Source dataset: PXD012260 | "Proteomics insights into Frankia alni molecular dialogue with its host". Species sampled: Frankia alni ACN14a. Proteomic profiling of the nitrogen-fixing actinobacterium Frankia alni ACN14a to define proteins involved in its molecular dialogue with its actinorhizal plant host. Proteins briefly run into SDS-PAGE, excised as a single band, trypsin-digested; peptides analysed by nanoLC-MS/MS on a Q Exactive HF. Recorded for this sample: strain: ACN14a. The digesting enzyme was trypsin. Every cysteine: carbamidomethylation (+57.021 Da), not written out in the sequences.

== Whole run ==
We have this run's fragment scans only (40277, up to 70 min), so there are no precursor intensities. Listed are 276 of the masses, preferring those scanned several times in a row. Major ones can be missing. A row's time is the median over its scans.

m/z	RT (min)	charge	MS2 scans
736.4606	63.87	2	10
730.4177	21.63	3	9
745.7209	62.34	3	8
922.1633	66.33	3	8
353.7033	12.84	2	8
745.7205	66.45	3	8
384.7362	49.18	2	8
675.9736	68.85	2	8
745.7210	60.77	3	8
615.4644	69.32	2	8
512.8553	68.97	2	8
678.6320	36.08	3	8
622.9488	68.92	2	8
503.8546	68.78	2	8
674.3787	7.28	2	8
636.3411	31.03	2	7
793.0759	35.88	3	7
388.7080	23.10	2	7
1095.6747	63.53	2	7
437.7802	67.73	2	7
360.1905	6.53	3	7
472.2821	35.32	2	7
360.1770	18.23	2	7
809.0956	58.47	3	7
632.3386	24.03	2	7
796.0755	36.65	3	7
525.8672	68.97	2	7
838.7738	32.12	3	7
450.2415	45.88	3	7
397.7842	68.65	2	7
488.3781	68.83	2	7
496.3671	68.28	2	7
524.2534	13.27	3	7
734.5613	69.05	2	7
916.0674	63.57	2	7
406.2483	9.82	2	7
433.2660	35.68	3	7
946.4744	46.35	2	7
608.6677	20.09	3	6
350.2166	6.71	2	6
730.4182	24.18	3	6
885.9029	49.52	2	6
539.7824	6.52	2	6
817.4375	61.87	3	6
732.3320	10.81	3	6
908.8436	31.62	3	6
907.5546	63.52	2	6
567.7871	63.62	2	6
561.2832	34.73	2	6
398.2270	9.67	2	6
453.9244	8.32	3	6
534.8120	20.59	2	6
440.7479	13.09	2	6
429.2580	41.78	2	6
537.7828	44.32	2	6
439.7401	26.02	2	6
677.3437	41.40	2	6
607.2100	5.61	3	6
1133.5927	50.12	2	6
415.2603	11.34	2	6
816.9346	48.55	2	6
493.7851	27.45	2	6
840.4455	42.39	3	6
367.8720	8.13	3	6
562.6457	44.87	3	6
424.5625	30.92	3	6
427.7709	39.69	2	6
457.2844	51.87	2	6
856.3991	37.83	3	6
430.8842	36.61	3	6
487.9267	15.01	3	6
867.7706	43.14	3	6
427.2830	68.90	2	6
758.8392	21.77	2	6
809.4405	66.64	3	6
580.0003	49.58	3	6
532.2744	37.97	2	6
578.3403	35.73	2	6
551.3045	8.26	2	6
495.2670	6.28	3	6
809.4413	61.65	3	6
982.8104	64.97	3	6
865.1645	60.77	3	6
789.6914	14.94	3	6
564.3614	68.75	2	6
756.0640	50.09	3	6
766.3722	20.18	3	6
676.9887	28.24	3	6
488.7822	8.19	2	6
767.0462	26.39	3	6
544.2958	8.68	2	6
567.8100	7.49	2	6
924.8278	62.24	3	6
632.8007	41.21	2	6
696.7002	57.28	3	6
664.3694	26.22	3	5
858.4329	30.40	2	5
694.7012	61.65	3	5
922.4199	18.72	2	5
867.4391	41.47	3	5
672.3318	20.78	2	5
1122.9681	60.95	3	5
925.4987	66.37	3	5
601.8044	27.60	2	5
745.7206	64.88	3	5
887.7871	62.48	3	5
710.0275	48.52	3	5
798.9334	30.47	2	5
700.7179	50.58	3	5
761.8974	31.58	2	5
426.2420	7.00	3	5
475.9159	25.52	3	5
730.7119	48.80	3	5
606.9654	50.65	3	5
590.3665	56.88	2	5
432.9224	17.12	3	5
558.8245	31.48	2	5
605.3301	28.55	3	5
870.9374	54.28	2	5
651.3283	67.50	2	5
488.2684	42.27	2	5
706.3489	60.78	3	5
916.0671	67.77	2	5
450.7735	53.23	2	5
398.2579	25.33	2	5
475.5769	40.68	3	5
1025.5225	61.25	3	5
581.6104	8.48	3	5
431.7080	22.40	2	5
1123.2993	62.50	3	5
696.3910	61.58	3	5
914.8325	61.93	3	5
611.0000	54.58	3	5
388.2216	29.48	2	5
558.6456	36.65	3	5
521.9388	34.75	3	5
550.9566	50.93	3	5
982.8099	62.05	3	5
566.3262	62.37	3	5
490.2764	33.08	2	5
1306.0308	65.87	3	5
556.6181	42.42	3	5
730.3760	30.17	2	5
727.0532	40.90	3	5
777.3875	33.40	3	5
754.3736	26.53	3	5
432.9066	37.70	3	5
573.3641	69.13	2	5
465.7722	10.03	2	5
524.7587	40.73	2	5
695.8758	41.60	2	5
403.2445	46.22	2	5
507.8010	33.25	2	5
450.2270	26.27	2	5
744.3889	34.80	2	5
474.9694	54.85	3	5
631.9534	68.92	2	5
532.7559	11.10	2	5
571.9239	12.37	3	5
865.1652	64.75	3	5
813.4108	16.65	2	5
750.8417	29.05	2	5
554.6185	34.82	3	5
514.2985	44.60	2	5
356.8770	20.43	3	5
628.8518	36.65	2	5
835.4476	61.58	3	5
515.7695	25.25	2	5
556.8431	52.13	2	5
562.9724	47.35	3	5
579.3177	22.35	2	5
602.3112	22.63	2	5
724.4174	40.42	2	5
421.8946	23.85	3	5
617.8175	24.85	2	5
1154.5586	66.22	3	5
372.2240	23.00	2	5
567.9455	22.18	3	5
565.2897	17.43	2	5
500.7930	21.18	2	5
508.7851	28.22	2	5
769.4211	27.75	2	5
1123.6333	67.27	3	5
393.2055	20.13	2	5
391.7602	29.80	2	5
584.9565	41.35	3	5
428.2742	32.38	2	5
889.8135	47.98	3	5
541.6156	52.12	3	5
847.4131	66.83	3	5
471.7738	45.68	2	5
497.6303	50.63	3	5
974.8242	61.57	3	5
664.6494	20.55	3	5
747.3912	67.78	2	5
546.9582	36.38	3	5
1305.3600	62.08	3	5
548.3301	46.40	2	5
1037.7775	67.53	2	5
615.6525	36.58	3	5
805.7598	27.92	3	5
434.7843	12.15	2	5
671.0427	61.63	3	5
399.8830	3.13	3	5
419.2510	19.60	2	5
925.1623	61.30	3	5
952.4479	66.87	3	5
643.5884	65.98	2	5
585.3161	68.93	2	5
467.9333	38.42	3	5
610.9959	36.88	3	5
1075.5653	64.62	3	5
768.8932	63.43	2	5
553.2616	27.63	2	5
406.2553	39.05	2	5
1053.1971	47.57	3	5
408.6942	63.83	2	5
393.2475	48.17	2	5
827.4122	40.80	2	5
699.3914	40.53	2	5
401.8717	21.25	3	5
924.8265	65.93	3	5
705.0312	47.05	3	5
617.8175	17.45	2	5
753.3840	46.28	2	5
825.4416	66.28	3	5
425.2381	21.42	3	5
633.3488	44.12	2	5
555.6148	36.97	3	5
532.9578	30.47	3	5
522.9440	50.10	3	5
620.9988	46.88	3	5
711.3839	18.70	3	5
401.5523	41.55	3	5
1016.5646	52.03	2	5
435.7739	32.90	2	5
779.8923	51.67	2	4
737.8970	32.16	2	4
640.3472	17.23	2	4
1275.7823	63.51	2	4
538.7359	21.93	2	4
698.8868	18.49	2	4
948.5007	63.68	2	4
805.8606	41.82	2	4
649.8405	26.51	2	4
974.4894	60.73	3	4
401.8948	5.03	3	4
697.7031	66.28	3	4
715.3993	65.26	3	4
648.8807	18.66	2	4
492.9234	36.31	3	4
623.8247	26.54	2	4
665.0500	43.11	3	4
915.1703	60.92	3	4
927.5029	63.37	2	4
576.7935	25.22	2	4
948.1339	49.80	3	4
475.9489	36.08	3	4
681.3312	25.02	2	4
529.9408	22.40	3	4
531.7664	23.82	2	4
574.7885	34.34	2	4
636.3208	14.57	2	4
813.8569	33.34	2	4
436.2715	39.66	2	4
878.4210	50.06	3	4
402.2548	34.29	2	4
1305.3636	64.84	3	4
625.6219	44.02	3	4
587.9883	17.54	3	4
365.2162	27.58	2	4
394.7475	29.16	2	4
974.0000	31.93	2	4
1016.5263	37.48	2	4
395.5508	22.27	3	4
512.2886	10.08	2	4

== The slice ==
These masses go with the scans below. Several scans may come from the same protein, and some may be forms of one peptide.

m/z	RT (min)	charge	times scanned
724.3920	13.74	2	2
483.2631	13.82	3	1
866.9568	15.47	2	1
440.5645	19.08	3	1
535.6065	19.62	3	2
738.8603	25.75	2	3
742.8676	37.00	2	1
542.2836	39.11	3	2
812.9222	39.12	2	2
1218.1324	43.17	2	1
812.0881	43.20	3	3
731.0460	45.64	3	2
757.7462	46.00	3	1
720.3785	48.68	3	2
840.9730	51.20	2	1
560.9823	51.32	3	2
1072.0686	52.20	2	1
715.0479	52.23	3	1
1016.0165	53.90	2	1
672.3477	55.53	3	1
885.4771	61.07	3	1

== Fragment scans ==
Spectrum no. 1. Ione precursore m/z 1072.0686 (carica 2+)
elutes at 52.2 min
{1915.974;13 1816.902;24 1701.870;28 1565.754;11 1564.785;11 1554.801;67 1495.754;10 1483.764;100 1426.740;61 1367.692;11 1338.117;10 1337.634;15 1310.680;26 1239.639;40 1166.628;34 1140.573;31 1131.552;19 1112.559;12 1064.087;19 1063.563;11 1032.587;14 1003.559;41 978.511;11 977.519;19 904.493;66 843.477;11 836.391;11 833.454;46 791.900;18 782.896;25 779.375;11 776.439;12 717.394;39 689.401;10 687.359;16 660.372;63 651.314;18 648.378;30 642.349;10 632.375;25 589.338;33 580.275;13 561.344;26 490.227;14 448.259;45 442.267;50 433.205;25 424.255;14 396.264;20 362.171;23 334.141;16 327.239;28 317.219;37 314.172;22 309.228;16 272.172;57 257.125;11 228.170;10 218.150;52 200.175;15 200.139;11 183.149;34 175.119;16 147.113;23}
First choice: KVVDFAGPYYVAGQSIMVAK - confident
Fragment matches: 147.113 y1, 200.139 y2-H2O, 200.175 a2, 218.150 y2, 228.170 b2, 257.125 internal AGQ, 309.228 b3-H2O, 314.172 internal VVD, 317.219 y3, 327.239 b3, 334.141 internal DFA, 362.171 internal VDF, 424.255 b4-H2O, 442.267 b4, 448.259 y4, 561.344 y5, 589.338 b5, 632.375 a6, 648.378 y6, 651.314 internal PYYVAG, 660.372 b6, 689.401 a7, 717.394 b7, 776.439 y7, 782.896 b15-H2O(2+), 791.900 b15(2+), 833.454 y8, 904.493 y9, 977.519 b9, 1003.559 y10, 1063.563 precursor-NH3(2+), 1140.573 b10, 1166.628 y11, 1239.639 b11, 1310.680 b12, 1367.692 b13, 1426.740 y13, 1483.764 y14, 1495.754 b14, 1554.801 y15, 1564.785 b15-H2O, 1565.754 b15-NH3, 1701.870 y16, 1816.902 y17, 1915.974 y18

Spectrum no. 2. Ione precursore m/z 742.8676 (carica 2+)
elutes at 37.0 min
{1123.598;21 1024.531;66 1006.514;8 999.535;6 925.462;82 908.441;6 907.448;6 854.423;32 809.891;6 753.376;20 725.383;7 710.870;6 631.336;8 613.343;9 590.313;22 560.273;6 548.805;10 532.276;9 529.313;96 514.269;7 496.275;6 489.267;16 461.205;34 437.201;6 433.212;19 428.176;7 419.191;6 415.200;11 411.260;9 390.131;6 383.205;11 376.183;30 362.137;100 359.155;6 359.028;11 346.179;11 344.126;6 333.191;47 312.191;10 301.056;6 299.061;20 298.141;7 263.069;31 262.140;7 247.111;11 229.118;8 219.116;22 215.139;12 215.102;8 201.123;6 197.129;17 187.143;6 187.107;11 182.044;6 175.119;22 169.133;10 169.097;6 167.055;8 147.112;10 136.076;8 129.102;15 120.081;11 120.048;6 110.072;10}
First choice: VDM[+15.9949]VVATYTINDK - confident
Fragment matches: 129.102 y1-H2O, 136.076 Imm-Y, 147.112 y1, 187.107 a2, 187.143 internal TI-CO, 197.129 internal TI-H2O, 215.102 b2, 215.139 internal TI, 219.116 internal M[+15.9949]V-CO, 247.111 internal M[+15.9949]V, 262.140 y2, 263.069 internal DM[+15.9949], 298.141 b3-CH4SO, 344.126 b3-H2O, 346.179 internal M[+15.9949]VV, 359.155 y3-NH3, 362.137 b3, 376.183 y3, 433.212 a4, 437.201 internal ATYT, 461.205 b4, 489.267 y4, 496.275 b5-CH4SO, 532.276 a5, 560.273 b5, 590.313 y5, 710.870 precursor-CH4SO(2+), 753.376 y6, 854.423 y7, 907.448 y8-H2O, 908.441 y8-NH3, 925.462 y8, 1006.514 y9-H2O, 1024.531 y9, 1123.598 y10

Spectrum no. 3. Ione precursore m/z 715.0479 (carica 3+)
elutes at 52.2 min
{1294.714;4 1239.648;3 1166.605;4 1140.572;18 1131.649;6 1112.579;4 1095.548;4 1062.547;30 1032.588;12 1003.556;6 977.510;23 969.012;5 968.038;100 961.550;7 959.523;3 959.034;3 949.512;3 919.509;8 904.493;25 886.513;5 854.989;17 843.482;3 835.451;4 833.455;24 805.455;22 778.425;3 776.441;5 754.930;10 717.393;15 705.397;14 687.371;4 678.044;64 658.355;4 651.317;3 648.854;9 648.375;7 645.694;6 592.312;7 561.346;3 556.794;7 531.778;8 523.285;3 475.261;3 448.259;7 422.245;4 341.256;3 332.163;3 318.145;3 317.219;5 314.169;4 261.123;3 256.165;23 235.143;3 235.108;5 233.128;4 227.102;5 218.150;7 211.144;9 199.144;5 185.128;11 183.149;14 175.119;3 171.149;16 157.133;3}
Same neutral mass as scan 1, in a different charge state and at about the same time. Recurring here: scan 1's y3, y4, y5, y6, y7, y8, y9 and y10.
First choice: KVVDFAGPYYVAGQSIMVAK - confident
Fragment matches: 211.144 b2-NH3, 218.150 y2, 314.169 internal VVD, 317.219 y3, 318.145 internal GPY, 332.163 internal SIM, 448.259 y4, 561.346 y5, 648.375 y6, 651.317 internal PYYVAG, 717.393 b7, 776.441 y7, 833.455 y8, 904.493 y9, 949.512 a9, 977.510 b9, 1003.556 y10, 1112.579 a10, 1140.572 b10, 1239.648 b11

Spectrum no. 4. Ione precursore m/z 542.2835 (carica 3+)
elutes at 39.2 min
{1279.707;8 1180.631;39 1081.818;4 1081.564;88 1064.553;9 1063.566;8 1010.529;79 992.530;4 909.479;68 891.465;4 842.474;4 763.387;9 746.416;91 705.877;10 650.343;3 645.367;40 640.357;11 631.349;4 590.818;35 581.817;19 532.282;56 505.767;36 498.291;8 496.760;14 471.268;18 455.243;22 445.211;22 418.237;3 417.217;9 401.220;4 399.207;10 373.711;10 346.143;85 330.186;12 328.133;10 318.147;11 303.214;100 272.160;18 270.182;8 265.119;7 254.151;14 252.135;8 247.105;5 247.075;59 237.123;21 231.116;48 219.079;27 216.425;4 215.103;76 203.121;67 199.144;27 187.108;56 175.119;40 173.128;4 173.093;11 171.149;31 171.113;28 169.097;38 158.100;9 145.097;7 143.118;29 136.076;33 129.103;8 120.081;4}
First choice: VDMVVATYTINDKR - confident
Fragment matches: 136.076 Imm-Y, 143.118 internal VA-CO, 145.097 internal AT-CO, 171.113 internal VA, 171.149 internal VV-CO, 173.093 internal AT, 175.119 y1, 187.108 a2, 199.144 internal VV, 203.121 internal MV-CO, 215.103 b2, 219.079 internal DM-CO, 231.116 internal MV, 237.123 internal TY-CO, 247.075 internal DM, 254.151 internal VAT-H2O, 265.119 internal TY, 270.182 internal VVA, 272.160 internal VAT, 303.214 y2, 318.147 a3, 328.133 b3-H2O, 330.186 internal MVV, 346.143 b3, 373.711 y6(2+), 401.220 internal MVVA, 417.217 a4, 418.237 y3, 445.211 b4, 455.243 y7(2+), 496.760 y8-H2O(2+), 505.767 y8(2+), 532.282 y4, 581.817 y10-H2O(2+), 590.818 y10(2+), 631.349 y11-H2O(2+), 640.357 y11(2+), 645.367 y5, 705.877 y12(2+), 746.416 y6, 763.387 y13(2+), 891.465 y7-H2O, 909.479 y7, 1010.529 y8, 1081.564 y9, 1180.631 y10, 1279.707 y11

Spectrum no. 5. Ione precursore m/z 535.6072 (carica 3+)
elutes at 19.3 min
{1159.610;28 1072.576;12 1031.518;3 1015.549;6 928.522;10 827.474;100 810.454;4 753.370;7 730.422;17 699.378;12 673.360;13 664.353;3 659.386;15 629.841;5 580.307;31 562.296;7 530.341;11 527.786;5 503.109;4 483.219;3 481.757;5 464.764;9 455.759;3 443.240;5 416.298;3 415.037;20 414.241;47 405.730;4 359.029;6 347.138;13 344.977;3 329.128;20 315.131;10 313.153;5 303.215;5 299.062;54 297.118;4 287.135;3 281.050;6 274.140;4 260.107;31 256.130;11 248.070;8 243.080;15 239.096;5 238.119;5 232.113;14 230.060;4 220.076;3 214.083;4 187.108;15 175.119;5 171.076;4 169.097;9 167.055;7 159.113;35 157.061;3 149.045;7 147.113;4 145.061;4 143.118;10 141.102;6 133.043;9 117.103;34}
First choice: VCSVSGSTPAENIRK - confident
Fragment matches: 133.043 Imm-C(cam), 141.102 internal PA-CO, 145.061 internal SG, 147.113 y1, 159.113 internal SV-CO, 169.097 internal PA, 187.108 internal SV, 220.076 internal CS-CO, 230.060 internal CS-H2O, 232.113 a2, 248.070 internal CS, 256.130 internal SVS-H2O, 260.107 b2, 274.140 internal SVS, 297.118 internal AEN-H2O, 303.215 y2, 315.131 internal AEN, 329.128 b3-H2O, 347.138 b3, 405.730 y7-NH3(2+), 414.241 y7(2+), 416.298 y3, 455.759 y8-H2O(2+), 464.764 y8(2+), 527.786 y10-H2O(2+), 530.341 y4, 580.307 y11(2+), 629.841 y12(2+), 659.386 y5, 664.353 y13-H2O(2+), 673.360 y13(2+), 730.422 y6, 753.370 y14(2+), 810.454 y7-NH3, 827.474 y7, 928.522 y8, 1015.549 y9, 1072.576 y10, 1159.610 y11

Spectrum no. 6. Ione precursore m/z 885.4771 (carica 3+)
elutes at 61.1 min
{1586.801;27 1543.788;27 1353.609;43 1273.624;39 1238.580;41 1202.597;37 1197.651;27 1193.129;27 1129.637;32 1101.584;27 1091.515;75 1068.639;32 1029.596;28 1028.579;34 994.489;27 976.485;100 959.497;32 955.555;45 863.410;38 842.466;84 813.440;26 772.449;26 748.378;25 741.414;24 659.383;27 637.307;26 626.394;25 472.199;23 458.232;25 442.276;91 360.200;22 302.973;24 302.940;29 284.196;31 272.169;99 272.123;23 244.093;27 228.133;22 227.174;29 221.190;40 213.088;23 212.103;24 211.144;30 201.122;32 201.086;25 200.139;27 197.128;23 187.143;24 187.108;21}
First choice: NLSGKPEGFDVEIAEIITDALGIPR - fairly confident
Fragment matches: 200.139 a2, 228.133 b2, 272.169 y2, 284.196 internal LGI, 442.276 y4, 626.394 y6, 637.307 b12(2+), 741.414 y7, 842.466 y8, 955.555 y9, 1068.639 y10, 1273.624 b12, 1586.801 b15

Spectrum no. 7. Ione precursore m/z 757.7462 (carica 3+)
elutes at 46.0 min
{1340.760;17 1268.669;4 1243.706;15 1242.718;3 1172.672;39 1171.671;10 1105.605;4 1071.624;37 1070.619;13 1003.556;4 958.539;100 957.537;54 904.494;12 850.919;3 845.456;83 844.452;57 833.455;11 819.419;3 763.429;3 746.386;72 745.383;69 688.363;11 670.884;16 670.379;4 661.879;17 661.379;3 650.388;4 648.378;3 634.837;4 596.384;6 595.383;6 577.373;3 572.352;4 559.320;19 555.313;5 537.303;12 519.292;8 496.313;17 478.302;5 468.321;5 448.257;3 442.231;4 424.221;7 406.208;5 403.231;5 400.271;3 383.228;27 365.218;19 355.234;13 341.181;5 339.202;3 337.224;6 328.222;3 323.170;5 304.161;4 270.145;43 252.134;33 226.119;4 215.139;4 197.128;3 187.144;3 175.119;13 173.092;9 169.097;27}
Against scan 1, the neutral mass is about 128.09 Da heavier. Shared peaks include scan 1's y4, y6, y8, y9 and y10. Shifted by that mass: that scan's b9 to 1105.605 (b10 here), b10 to 1268.669 (b11 here).
First choice: KKVVDFAGPYYVAGQSIMVAK - fairly confident
Fragment matches: 448.257 y4, 634.837 b11(2+), 648.378 y6, 833.455 y8, 904.494 y9, 1003.556 y10, 1105.605 b10, 1268.669 b11
Likely interfering peptide: TAPATIIVGEGVVER/2 at m/z 756.43, with 173.092 b2, 175.119 y1, 270.145 b3, 304.161 y2, 341.181 b4, 403.231 y3, 442.231 b5, 555.313 b6, 559.320 y5, 688.363 y6, 745.383 y7, 844.452 y8, 957.537 y9, 1070.619 y10, 1171.671 y11

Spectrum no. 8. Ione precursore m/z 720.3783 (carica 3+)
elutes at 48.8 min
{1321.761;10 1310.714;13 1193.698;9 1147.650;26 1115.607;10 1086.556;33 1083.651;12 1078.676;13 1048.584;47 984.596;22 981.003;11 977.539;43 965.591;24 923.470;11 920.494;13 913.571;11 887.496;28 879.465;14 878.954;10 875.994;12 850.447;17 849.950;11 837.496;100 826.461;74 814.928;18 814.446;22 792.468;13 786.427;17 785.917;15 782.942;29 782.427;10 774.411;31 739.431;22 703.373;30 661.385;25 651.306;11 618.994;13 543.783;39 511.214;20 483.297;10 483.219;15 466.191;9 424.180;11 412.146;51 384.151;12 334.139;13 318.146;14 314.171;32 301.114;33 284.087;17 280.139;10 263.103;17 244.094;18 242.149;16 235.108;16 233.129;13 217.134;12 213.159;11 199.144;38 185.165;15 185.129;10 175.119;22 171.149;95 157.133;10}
First choice: VVDFAGPYYVAGQSIM[+15.9949]VAKK - fairly confident
Fragment matches: 171.149 a2, 199.144 b2, 314.171 b3, 318.146 internal GPY, 334.139 internal DFA, 785.917 y14(2+), 792.468 y7, 849.950 y16(2+), 850.447 y16(2+) 13C, 923.470 y17(2+), 977.539 y9, 981.003 y18(2+), 1048.584 y10, 1083.651 y11-CH4SO, 1147.650 y11, 1310.714 y12

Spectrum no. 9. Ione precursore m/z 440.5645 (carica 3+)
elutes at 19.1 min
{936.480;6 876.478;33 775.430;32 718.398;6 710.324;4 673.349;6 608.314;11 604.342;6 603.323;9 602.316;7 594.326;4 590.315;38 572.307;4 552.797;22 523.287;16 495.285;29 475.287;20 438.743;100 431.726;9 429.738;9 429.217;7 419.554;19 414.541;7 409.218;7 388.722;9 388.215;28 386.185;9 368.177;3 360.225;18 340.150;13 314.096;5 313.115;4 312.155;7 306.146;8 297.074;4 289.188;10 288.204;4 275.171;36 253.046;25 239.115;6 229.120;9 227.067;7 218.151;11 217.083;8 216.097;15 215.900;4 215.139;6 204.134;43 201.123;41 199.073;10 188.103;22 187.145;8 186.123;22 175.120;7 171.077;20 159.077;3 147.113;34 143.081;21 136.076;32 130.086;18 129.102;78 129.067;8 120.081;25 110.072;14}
First choice: NTDITGKDSLAGK - confident
Fragment matches: 129.067 internal AG, 129.102 y1-H2O, 130.086 y1-NH3, 147.113 y1, 159.077 internal TG, 186.123 y2-H2O, 187.145 internal IT-CO, 188.103 a2, 199.073 b2-NH3, 201.123 internal SL, 204.134 y2, 215.139 internal IT, 216.097 b2, 217.083 internal TD, 229.120 internal DI, 275.171 y3, 313.115 b3-H2O, 314.096 b3-NH3, 388.215 y8(2+), 429.738 y9-H2O(2+), 438.743 y9(2+), 475.287 y5, 495.285 y10(2+), 552.797 y11(2+), 572.307 y6-H2O, 590.315 y6, 603.323 y12(2+), 775.430 y8, 876.478 y9
Likely interfering peptide: FTHPGTSAYAAAK/3 at m/z 441.22, with 218.151 y2, 289.188 y3, 360.225 y4, 386.185 b3, 523.287 y5, 594.326 y6, 936.480 y10

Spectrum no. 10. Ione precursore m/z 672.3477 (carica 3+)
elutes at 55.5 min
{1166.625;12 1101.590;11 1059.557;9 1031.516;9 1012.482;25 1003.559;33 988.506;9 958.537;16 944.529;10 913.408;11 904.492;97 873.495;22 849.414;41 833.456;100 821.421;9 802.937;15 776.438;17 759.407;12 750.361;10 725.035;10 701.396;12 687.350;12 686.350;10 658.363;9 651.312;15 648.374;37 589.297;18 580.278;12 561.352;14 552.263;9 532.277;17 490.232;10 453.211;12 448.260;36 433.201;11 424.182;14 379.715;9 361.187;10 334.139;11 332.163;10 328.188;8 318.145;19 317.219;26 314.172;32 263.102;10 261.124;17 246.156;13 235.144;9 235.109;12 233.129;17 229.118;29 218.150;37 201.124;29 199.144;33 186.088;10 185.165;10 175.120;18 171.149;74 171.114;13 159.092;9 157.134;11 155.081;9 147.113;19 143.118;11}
Against scan 3, this peptide measures about 128.10 Da lighter. The peaks in common include scan 3's y2, y3, y4, y6, y7, y8, y9 and y10. Shifted by that mass: scan 3's b7 to 589.297 (b6 here), b9 to 849.414 (b8 here), b10 to 1012.482 (b9 here).
First choice: VVDFAGPYYVAGQSIMVAK - confident
Fragment matches: 143.118 internal VA-CO, 147.113 y1, 155.081 internal GP, 171.114 internal VA, 171.149 a2, 186.088 internal GQ, 199.144 b2, 201.124 y2-NH3, 218.150 y2, 233.129 internal PY-CO, 235.109 internal DF-CO, 261.124 internal PY, 263.102 internal DF, 314.172 b3, 317.219 y3, 318.145 internal GPY, 332.163 internal SIM, 334.139 internal DFA, 379.715 y7-H2O(2+), 448.260 y4, 532.277 b5, 589.297 b6, 648.374 y6, 651.312 internal PYYVAG, 686.350 b7, 759.407 y7-NH3, 776.438 y7, 821.421 a8, 833.456 y8, 849.414 b8, 904.492 y9, 1003.559 y10, 1012.482 b9, 1166.625 y11

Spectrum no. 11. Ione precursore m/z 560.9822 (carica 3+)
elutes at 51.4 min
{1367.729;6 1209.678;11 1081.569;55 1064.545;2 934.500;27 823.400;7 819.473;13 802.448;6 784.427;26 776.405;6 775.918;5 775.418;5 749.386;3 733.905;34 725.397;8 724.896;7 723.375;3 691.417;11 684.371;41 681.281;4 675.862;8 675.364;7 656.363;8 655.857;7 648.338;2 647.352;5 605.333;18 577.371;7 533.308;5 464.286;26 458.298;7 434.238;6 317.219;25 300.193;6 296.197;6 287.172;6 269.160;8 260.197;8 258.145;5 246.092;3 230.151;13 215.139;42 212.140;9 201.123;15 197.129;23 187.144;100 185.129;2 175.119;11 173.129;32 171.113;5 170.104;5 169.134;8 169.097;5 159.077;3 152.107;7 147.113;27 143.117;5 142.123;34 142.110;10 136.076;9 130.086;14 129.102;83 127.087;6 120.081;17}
First choice: ITVGTKFDQNLFGLK - confident
Fragment matches: 120.081 Imm-F, 129.102 y1-H2O, 130.086 y1-NH3, 143.117 internal GL-CO, 147.113 y1, 159.077 internal GT, 171.113 internal GL, 173.129 internal TV-CO, 187.144 a2, 197.129 b2-H2O, 201.123 internal TV, 212.140 internal TK-H2O, 215.139 b2, 230.151 internal TK, 258.145 internal TVG, 260.197 y2, 269.160 internal GTK-H2O, 287.172 internal GTK, 296.197 b3-H2O, 300.193 y3-NH3, 317.219 y3, 434.238 internal GTKF, 464.286 y4, 577.371 y5, 605.333 y10(2+), 647.352 y11-NH3(2+), 655.857 y11(2+), 656.363 y11(2+) 13C, 675.364 y12-H2O(2+), 675.862 y12-NH3(2+), 684.371 y12(2+), 691.417 y6, 724.896 y13-H2O(2+), 725.397 y13-NH3(2+), 733.905 y13(2+), 775.418 y14-H2O(2+), 775.918 y14-NH3(2+), 784.427 y14(2+), 802.448 y7-NH3, 819.473 y7, 934.500 y8, 1064.545 y9-NH3, 1081.569 y9, 1367.729 y12

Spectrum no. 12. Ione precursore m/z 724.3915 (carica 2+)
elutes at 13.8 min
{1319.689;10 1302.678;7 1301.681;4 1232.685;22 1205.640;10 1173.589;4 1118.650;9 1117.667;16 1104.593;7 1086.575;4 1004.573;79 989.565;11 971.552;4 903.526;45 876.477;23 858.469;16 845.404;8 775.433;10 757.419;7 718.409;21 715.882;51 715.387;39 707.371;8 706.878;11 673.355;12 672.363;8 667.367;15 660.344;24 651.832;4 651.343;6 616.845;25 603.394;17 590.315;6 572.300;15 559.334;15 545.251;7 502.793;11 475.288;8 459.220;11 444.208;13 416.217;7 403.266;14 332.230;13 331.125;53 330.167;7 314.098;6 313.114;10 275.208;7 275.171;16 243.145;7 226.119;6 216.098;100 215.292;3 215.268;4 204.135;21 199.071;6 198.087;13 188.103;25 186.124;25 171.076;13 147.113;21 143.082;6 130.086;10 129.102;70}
First choice: no peptide assigned

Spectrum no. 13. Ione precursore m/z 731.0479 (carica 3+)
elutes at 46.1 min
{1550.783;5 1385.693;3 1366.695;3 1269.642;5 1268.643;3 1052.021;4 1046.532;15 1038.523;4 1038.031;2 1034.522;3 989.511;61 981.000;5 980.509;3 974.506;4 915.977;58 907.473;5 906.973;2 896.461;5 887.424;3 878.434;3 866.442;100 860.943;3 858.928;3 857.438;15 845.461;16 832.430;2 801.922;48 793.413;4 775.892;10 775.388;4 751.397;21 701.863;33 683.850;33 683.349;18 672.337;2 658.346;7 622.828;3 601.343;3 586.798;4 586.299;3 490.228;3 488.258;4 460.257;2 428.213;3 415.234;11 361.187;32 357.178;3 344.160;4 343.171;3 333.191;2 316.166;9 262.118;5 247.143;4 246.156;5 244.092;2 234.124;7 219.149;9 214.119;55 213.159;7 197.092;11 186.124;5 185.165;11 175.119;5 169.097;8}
First choice: VNFVETVSANREPFIQQGR - confident
Fragment matches: 175.119 y1, 186.124 a2, 197.092 b2-NH3, 214.119 b2, 219.149 internal FV-CO, 234.124 internal NF-CO, 247.143 internal FV, 262.118 internal NF, 333.191 a3, 344.160 b3-NH3, 361.187 b3, 460.257 b4, 488.258 y4, 490.228 internal NFVE, 601.343 y5, 622.828 y10(2+), 658.346 y11(2+), 672.337 b6-H2O, 701.863 y12(2+), 751.397 y13(2+), 793.413 y14-NH3(2+), 801.922 y14(2+), 845.461 y7, 857.438 y15-H2O(2+), 866.442 y15(2+), 906.973 y16-H2O(2+), 907.473 b16-H2O(2+), 915.977 y16(2+), 974.506 y8, 980.509 b17(2+), 981.000 y17-NH3(2+), 989.511 y17(2+), 1046.532 y18(2+), 1385.693 y12-NH3

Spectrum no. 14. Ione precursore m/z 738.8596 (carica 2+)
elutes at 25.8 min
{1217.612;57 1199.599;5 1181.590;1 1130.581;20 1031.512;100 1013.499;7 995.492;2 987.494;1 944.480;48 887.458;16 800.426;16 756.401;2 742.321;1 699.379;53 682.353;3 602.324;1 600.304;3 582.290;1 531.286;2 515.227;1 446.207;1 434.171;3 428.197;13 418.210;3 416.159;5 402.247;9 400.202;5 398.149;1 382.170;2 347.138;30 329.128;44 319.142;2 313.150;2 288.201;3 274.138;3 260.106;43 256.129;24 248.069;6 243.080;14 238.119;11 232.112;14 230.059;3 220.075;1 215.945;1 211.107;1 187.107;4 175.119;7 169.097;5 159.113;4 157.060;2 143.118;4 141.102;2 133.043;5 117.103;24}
Compared with scan 5, the neutral mass is about 128.10 Da lighter. Recurring here: scan 5's b2 and b3. Moved by the same mass: scan 5's y2 to 175.119 (y1 here), y3 to 288.201 (y2 here), y4 to 402.247 (y3 here), y5 to 531.286 (y4 here), y6 to 602.324 (y5 here).
First choice: VCSVSGSTPAENIR - confident
Fragment matches: 133.043 Imm-C(cam), 141.102 internal PA-CO, 159.113 internal SV-CO, 169.097 internal PA, 175.119 y1, 187.107 internal SV, 220.075 internal CS-CO, 230.059 internal CS-H2O, 232.112 a2, 248.069 internal CS, 256.129 internal SVS-H2O, 260.106 b2, 274.138 internal SVS, 288.201 y2, 319.142 a3, 329.128 b3-H2O, 347.138 b3, 402.247 y3, 418.210 a4, 428.197 b4-H2O, 434.171 internal CSVS, 446.207 b4, 515.227 b5-H2O, 531.286 y4, 600.304 y12-H2O(2+), 602.324 y5, 682.353 y6-NH3, 699.379 y6, 800.426 y7, 887.458 y8, 944.480 y9, 1013.499 y10-H2O, 1031.512 y10, 1130.581 y11, 1199.599 y12-H2O, 1217.612 y12

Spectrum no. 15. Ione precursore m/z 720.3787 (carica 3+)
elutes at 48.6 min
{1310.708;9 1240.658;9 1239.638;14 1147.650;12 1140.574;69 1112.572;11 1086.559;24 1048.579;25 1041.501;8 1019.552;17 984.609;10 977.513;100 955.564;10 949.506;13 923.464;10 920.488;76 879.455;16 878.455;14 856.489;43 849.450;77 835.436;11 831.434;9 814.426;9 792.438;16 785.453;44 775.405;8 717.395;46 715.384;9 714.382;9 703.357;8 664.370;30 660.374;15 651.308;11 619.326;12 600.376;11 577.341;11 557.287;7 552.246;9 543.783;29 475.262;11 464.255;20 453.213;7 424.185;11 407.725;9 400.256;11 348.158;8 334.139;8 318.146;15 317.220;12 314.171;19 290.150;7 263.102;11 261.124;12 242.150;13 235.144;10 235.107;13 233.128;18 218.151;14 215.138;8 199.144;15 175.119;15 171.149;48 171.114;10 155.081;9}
Relative to scan 1, the neutral mass is about 15.99 Da heavier. Recurring here: that scan's b6, b7, b9, b10, b11, y2 and y3. Moved by the same mass: that scan's y4 to 464.255, y5 to 577.341, y6 to 664.370, y7 to 792.438, y8 to 849.450.
First choice: KVVDFAGPYYVAGQSIM[+15.9949]VAK - confident
Fragment matches: 155.081 internal GP, 171.114 internal VA, 171.149 internal VV-CO, 199.144 internal VV, 218.151 y2, 233.128 internal PY-CO, 235.107 internal DF-CO, 261.124 internal PY, 263.102 internal DF, 314.171 internal VVD, 317.220 y3, 318.146 internal GPY, 334.139 internal DFA, 348.158 internal SIM[+15.9949], 400.256 y4-CH4SO, 407.725 b8(2+), 424.185 internal PYY, 464.255 y4, 577.341 y5, 600.376 y6-CH4SO, 660.374 b6, 664.370 y6, 714.382 precursor-H2O(3+), 717.395 b7, 775.405 y7-NH3, 785.453 y8-CH4SO, 792.438 y7, 831.434 y8-H2O, 849.450 y8, 856.489 y9-CH4SO, 920.488 y9, 955.564 y10-CH4SO, 977.513 b9, 1019.552 y10, 1140.574 b10, 1239.638 b11

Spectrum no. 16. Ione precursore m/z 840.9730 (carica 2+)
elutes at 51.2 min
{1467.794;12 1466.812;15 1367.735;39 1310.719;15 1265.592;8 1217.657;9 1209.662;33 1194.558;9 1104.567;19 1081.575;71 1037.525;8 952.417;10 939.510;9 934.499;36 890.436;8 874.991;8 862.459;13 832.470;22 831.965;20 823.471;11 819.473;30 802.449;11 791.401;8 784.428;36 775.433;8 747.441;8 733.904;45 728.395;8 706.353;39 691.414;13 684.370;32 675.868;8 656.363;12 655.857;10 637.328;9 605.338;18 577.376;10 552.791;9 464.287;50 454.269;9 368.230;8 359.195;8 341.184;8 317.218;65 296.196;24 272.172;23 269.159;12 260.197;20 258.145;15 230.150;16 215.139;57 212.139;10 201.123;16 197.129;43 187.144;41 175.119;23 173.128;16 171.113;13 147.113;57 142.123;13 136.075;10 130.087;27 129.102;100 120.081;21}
The same neutral mass as scan 11, in a different charge state and at about the same time. The peaks in common include scan 11's y8, y9, y10(2+), y11(2+), y12, y12(2+), y13(2+) and y14(2+).
First choice: ITVGTKFDQNLFGLK - confident
Fragment matches: 120.081 Imm-F, 129.102 y1-H2O, 130.087 y1-NH3, 147.113 y1, 171.113 internal GL, 173.128 internal TV-CO, 187.144 a2, 197.129 b2-H2O, 201.123 internal TV, 212.139 internal TK-H2O, 215.139 b2, 230.150 internal TK, 258.145 internal TVG, 260.197 y2, 296.196 b3-H2O, 317.218 y3, 359.195 internal TVGT, 454.269 b5-H2O, 464.287 y4, 552.791 b10(2+), 577.376 y5, 605.338 y10(2+), 655.857 y11(2+), 656.363 y11(2+) 13C, 684.370 y12(2+), 691.414 y6, 733.904 y13(2+), 747.441 b7, 784.428 y14(2+), 802.449 y7-NH3, 819.473 y7, 831.965 precursor-H2O(2+), 832.470 precursor-H2O(2+) 13C, 862.459 b8, 934.499 y8, 1081.575 y9, 1104.567 b10, 1209.662 y10, 1217.657 b11, 1310.719 y11, 1367.735 y12, 1466.812 y13

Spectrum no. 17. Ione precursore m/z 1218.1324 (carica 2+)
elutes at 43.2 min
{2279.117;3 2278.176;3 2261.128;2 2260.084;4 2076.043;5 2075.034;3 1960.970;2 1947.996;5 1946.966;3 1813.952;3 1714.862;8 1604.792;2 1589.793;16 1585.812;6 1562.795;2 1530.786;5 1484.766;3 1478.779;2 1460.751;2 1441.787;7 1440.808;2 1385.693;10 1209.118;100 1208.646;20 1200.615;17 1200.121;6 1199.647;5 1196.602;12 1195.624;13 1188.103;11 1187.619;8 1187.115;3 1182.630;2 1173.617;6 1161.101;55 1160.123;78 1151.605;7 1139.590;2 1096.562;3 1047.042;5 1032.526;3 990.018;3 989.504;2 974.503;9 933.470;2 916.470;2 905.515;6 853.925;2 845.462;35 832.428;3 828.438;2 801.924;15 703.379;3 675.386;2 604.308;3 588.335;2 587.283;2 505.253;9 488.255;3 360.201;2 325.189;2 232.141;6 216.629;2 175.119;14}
First choice: DKVNFVETVSANREPFIQQGR at M+1 - confident
Fragment matches: 175.119 y1, 232.141 y2, 325.189 b3-H2O, 360.201 y3, 488.255 y4, 587.283 b5-NH3, 604.308 b5, 675.386 a6, 703.379 b6, 801.924 y14(2+), 828.438 y7-NH3, 832.428 b7, 845.462 y7, 933.470 b8, 974.503 y8, 989.504 y17(2+), 1032.526 b9, 1151.605 y20-NH3(2+), 1160.123 y20(2+), 1208.646 precursor-H2O(2+), 1209.118 precursor-NH3(2+), 1385.693 y12-NH3, 1460.751 b13, 1484.766 y13-NH3, 1585.812 y14-NH3, 1589.793 b14, 1714.862 y15-NH3, 1813.952 y16-NH3, 1946.966 b17, 1960.970 y17-NH3, 2075.034 b18, 2076.043 b18 13C

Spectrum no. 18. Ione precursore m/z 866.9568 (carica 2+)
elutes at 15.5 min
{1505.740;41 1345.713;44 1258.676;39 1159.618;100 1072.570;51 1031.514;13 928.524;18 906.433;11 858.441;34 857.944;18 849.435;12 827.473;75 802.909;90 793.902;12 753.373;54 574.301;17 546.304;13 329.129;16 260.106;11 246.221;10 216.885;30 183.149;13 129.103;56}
Compared with scan 5, this peptide measures about 128.10 Da heavier. The peaks in common include that scan's y7, y8, y10, y11 and y14(2+).
First choice: KVCSVSGSTPAENIRK - confident
Fragment matches: 129.103 y1-H2O, 260.106 internal VC, 546.304 a5, 574.301 b5, 753.373 y14(2+), 793.902 b15(2+), 802.909 y15(2+), 827.473 y7, 857.944 precursor-H2O(2+), 858.441 precursor-NH3(2+), 906.433 b9, 928.524 y8, 1072.570 y10, 1159.618 y11, 1258.676 y12, 1345.713 y13, 1505.740 y14

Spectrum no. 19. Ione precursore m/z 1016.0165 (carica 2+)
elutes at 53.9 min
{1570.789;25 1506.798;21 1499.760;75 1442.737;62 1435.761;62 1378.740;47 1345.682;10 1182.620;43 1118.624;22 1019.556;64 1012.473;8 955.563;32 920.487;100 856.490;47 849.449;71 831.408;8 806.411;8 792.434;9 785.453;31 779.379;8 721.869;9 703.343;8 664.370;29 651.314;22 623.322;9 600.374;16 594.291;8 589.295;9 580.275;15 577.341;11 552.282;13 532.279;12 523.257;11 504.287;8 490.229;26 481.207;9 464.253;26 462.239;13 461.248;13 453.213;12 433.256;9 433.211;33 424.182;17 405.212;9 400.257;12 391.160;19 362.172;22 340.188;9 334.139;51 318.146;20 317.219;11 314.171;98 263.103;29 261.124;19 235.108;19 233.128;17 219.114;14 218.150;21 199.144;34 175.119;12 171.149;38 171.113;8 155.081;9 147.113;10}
Compared with scan 10, this peptide measures about 16.00 Da heavier. Recurring here: that scan's b2, b3, b5, b6, b9, y1, y2 and y3. Moved by the same mass: scan 10's y4 to 464.253, y6 to 664.370, y7 to 792.434, y8 to 849.449, y9 to 920.487.
First choice: VVDFAGPYYVAGQSIM[+15.9949]VAK - confident
Fragment matches: 147.113 y1, 155.081 internal GP, 171.113 internal VA, 171.149 a2, 199.144 b2, 218.150 y2, 219.114 internal FA, 233.128 internal PY-CO, 235.108 internal DF-CO, 261.124 internal PY, 263.103 internal DF, 314.171 b3, 317.219 y3, 318.146 internal GPY, 334.139 internal DFA, 362.172 internal VDF, 391.160 internal DFAG, 400.257 y4-CH4SO, 433.211 internal VDFA, 464.253 y4, 481.207 internal GPYY, 523.257 internal PYYV, 532.279 b5, 577.341 y5, 589.295 b6, 594.291 internal PYYVA, 600.374 y6-CH4SO, 651.314 internal PYYVAG, 664.370 y6, 721.869 y13(2+), 785.453 y8-CH4SO, 792.434 y7, 831.408 b8-H2O, 849.449 y8, 856.490 y9-CH4SO, 920.487 y9, 955.563 y10-CH4SO, 1012.473 b9, 1019.556 y10, 1118.624 y11-CH4SO, 1182.620 y11, 1345.682 y12, 1378.740 y13-CH4SO, 1435.761 y14-CH4SO, 1442.737 y13, 1499.760 y14, 1506.798 y15-CH4SO, 1570.789 y15

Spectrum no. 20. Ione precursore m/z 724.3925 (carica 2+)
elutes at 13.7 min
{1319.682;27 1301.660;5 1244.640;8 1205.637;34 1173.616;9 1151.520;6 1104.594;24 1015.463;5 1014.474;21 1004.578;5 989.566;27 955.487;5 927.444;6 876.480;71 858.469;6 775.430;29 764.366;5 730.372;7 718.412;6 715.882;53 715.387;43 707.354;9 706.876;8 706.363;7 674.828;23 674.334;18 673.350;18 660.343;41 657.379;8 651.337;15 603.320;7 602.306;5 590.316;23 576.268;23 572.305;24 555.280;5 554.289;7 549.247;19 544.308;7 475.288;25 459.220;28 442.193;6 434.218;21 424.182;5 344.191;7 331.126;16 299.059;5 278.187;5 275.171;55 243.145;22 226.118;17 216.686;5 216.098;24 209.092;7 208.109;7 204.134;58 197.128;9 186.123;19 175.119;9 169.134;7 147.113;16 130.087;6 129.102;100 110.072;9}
Against scan 9, this peptide measures about 128.10 Da heavier. Shared peaks include scan 9's y1, y2, y3, y5, y6, y8, y9 and y12(2+). Moved by the same mass: scan 9's b2 to 344.191 (b3 here).
First choice: KNTDITGKDSLAGK - confident
Fragment matches: 129.102 y1-H2O, 130.087 y1-NH3, 147.113 y1, 186.123 y2-H2O, 204.134 y2, 216.098 internal NT, 226.118 b2-NH3, 243.145 b2, 275.171 y3, 331.126 internal NTD, 344.191 b3, 442.193 b4-NH3, 459.220 b4, 475.288 y5, 544.308 a5, 554.289 b5-H2O, 555.280 b5-NH3, 572.305 b5, 590.316 y6, 603.320 y12(2+), 651.337 b13(2+), 660.343 y13(2+), 673.350 b6, 715.387 precursor-H2O(2+), 715.882 precursor-NH3(2+), 718.412 y7, 730.372 b7, 775.430 y8, 858.469 b8, 876.480 y9, 955.487 b9-H2O, 989.566 y10, 1104.594 y11, 1173.616 b11, 1205.637 y12, 1244.640 b12, 1301.660 b13, 1319.682 y13

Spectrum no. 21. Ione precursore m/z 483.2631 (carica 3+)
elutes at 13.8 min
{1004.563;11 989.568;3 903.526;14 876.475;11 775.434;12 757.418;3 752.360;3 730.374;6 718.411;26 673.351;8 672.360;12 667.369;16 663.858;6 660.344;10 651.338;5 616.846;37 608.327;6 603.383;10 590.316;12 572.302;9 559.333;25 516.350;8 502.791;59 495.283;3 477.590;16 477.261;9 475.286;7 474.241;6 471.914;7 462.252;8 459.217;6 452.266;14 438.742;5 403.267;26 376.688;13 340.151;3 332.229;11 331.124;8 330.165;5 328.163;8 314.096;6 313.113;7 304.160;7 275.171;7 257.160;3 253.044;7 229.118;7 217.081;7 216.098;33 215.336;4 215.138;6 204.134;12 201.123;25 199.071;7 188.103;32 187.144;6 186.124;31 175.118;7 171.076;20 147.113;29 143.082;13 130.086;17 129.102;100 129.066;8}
Same neutral mass and time as scan 20, whose y3, y5, y6, y7, y8, y9, y10 and y13(2+) are here too. So it is probably the same peptide, although on its own this scan gives no match.
First choice: unknown

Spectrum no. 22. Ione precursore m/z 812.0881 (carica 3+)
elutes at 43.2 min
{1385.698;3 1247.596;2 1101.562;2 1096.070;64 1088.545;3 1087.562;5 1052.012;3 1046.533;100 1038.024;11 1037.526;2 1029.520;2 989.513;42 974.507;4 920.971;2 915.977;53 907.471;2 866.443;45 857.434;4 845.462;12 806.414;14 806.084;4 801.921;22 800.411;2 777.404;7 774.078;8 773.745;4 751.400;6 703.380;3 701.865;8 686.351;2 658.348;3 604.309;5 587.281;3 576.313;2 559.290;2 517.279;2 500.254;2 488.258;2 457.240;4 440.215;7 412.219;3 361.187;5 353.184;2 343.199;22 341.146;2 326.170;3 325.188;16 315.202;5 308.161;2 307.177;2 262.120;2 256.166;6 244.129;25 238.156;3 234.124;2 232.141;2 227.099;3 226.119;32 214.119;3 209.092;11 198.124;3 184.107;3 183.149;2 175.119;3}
Relative to scan 13, this peptide measures about 243.12 Da heavier. Recurring here: that scan's y11(2+), y12(2+), y13(2+), y14(2+), y15(2+), y16(2+), y17(2+) and y18(2+). Moved by the same mass: that scan's b2 to 457.240 (b4 here), b3 to 604.309 (b5 here), b4 to 703.380 (b6 here).
First choice: DKVNFVETVSANREPFIQQGR - confident
Fragment matches: 175.119 y1, 214.119 internal VN, 226.119 b2-H2O, 232.141 y2, 234.124 internal NF-CO, 244.129 b2, 262.120 internal NF, 315.202 a3, 325.188 b3-H2O, 326.170 b3-NH3, 343.199 b3, 361.187 internal VNF, 440.215 b4-NH3, 457.240 b4, 488.258 y4, 517.279 internal FIQQ, 576.313 a5, 587.281 b5-NH3, 604.309 b5, 658.348 y11(2+), 686.351 b6-NH3, 701.865 y12(2+), 703.380 b6, 751.400 y13(2+), 773.745 y20(3+), 774.078 y20(3+) 13C, 801.921 y14(2+), 806.084 precursor-H2O(3+), 806.414 precursor-NH3(3+), 845.462 y7, 857.434 y15-H2O(2+), 866.443 y15(2+), 907.471 y16-NH3(2+), 915.977 y16(2+), 974.507 y8, 989.513 y17(2+), 1029.520 b18-NH3(2+), 1037.526 y18-H2O(2+), 1038.024 b18(2+), 1046.533 y18(2+), 1087.562 y19-NH3(2+), 1096.070 y19(2+), 1101.562 b10-H2O, 1385.698 y12-NH3

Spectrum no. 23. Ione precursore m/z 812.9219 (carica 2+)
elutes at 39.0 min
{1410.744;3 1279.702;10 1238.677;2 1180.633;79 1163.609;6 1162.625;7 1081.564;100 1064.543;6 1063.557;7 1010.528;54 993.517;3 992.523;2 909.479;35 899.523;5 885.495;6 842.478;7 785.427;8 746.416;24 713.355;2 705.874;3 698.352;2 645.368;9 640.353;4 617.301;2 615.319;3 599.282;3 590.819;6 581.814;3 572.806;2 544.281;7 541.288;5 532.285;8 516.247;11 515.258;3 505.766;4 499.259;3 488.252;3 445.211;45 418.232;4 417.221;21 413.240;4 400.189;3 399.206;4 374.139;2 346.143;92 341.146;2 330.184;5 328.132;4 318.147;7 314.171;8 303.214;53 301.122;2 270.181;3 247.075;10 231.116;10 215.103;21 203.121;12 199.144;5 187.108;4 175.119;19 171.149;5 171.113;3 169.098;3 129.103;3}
The same neutral mass as scan 4, in a different charge state and at about the same time. Recurring here: scan 4's y8, y8(2+), y9, y10, y10(2+), y11, y11(2+) and y12(2+).
First choice: VDMVVATYTINDKR - confident
Fragment matches: 171.113 internal VA, 171.149 internal VV-CO, 175.119 y1, 187.108 a2, 199.144 internal VV, 203.121 internal MV-CO, 215.103 b2, 231.116 internal MV, 247.075 internal DM, 270.181 internal VVA, 303.214 y2, 318.147 a3, 328.132 b3-H2O, 330.184 internal MVV, 346.143 b3, 445.211 b4, 505.766 y8(2+), 515.258 y4-NH3, 532.285 y4, 541.288 y9(2+), 544.281 b5, 581.814 y10-H2O(2+), 590.819 y10(2+), 615.319 b6, 640.353 y11(2+), 645.368 y5, 698.352 b7-H2O, 705.874 y12(2+), 746.416 y6, 909.479 y7, 992.523 y8-H2O, 1010.528 y8, 1063.557 y9-H2O, 1064.543 y9-NH3, 1081.564 y9, 1162.625 y10-H2O, 1163.609 y10-NH3, 1180.633 y10, 1279.702 y11, 1410.744 y12

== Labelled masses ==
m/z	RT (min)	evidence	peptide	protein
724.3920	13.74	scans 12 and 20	KNTDITGKDSLAGK	Glutamate binding protein of ABC transporter system (Q0RDX0)
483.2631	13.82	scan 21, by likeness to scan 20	KNTDITGKDSLAGK	Glutamate binding protein of ABC transporter system (Q0RDX0)
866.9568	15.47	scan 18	KVCSVSGSTPAENIRK	Glutamate binding protein of ABC transporter system (Q0RDX0)
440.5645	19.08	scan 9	NTDITGKDSLAGK	Glutamate binding protein of ABC transporter system (Q0RDX0)
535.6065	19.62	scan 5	VCSVSGSTPAENIRK	Glutamate binding protein of ABC transporter system (Q0RDX0)
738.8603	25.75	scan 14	VCSVSGSTPAENIR	Glutamate binding protein of ABC transporter system (Q0RDX0)
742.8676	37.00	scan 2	VDM[+15.9949]VVATYTINDK	Glutamate binding protein of ABC transporter system (Q0RDX0)
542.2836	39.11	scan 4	VDMVVATYTINDKR	Glutamate binding protein of ABC transporter system (Q0RDX0)
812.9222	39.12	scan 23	VDMVVATYTINDKR	Glutamate binding protein of ABC transporter system (Q0RDX0)
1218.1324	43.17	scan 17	DKVNFVETVSANREPFIQQGR at M+1	Glutamate binding protein of ABC transporter system (Q0RDX0)
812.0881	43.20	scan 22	DKVNFVETVSANREPFIQQGR	Glutamate binding protein of ABC transporter system (Q0RDX0)
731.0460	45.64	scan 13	VNFVETVSANREPFIQQGR	Glutamate binding protein of ABC transporter system (Q0RDX0)
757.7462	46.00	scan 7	KKVVDFAGPYYVAGQSIMVAK	Glutamate binding protein of ABC transporter system (Q0RDX0)
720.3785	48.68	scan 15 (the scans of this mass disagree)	KVVDFAGPYYVAGQSIM[+15.9949]VAK	Glutamate binding protein of ABC transporter system (Q0RDX0)
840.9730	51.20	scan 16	ITVGTKFDQNLFGLK	Glutamate binding protein of ABC transporter system (Q0RDX0)
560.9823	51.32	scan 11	ITVGTKFDQNLFGLK	Glutamate binding protein of ABC transporter system (Q0RDX0)
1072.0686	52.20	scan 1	KVVDFAGPYYVAGQSIMVAK	Glutamate binding protein of ABC transporter system (Q0RDX0)
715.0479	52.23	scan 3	KVVDFAGPYYVAGQSIMVAK	Glutamate binding protein of ABC transporter system (Q0RDX0)
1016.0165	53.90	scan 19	VVDFAGPYYVAGQSIM[+15.9949]VAK	Glutamate binding protein of ABC transporter system (Q0RDX0)
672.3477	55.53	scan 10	VVDFAGPYYVAGQSIMVAK	Glutamate binding protein of ABC transporter system (Q0RDX0)
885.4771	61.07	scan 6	NLSGKPEGFDVEIAEIITDALGIPR	Glutamate binding protein of ABC transporter system (Q0RDX0)

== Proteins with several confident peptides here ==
- Scans 1, 2, 3, 4, 5, 6, 7, 8, 9, 10, 11, 13, 14, 15, 16, 17, 18, 19, 20, 22 and 23: 15 peptides of Glutamate binding protein of ABC transporter system (FRAAL5714, Q0RDX0). These scans cover residues 93-218 of its 330 residues.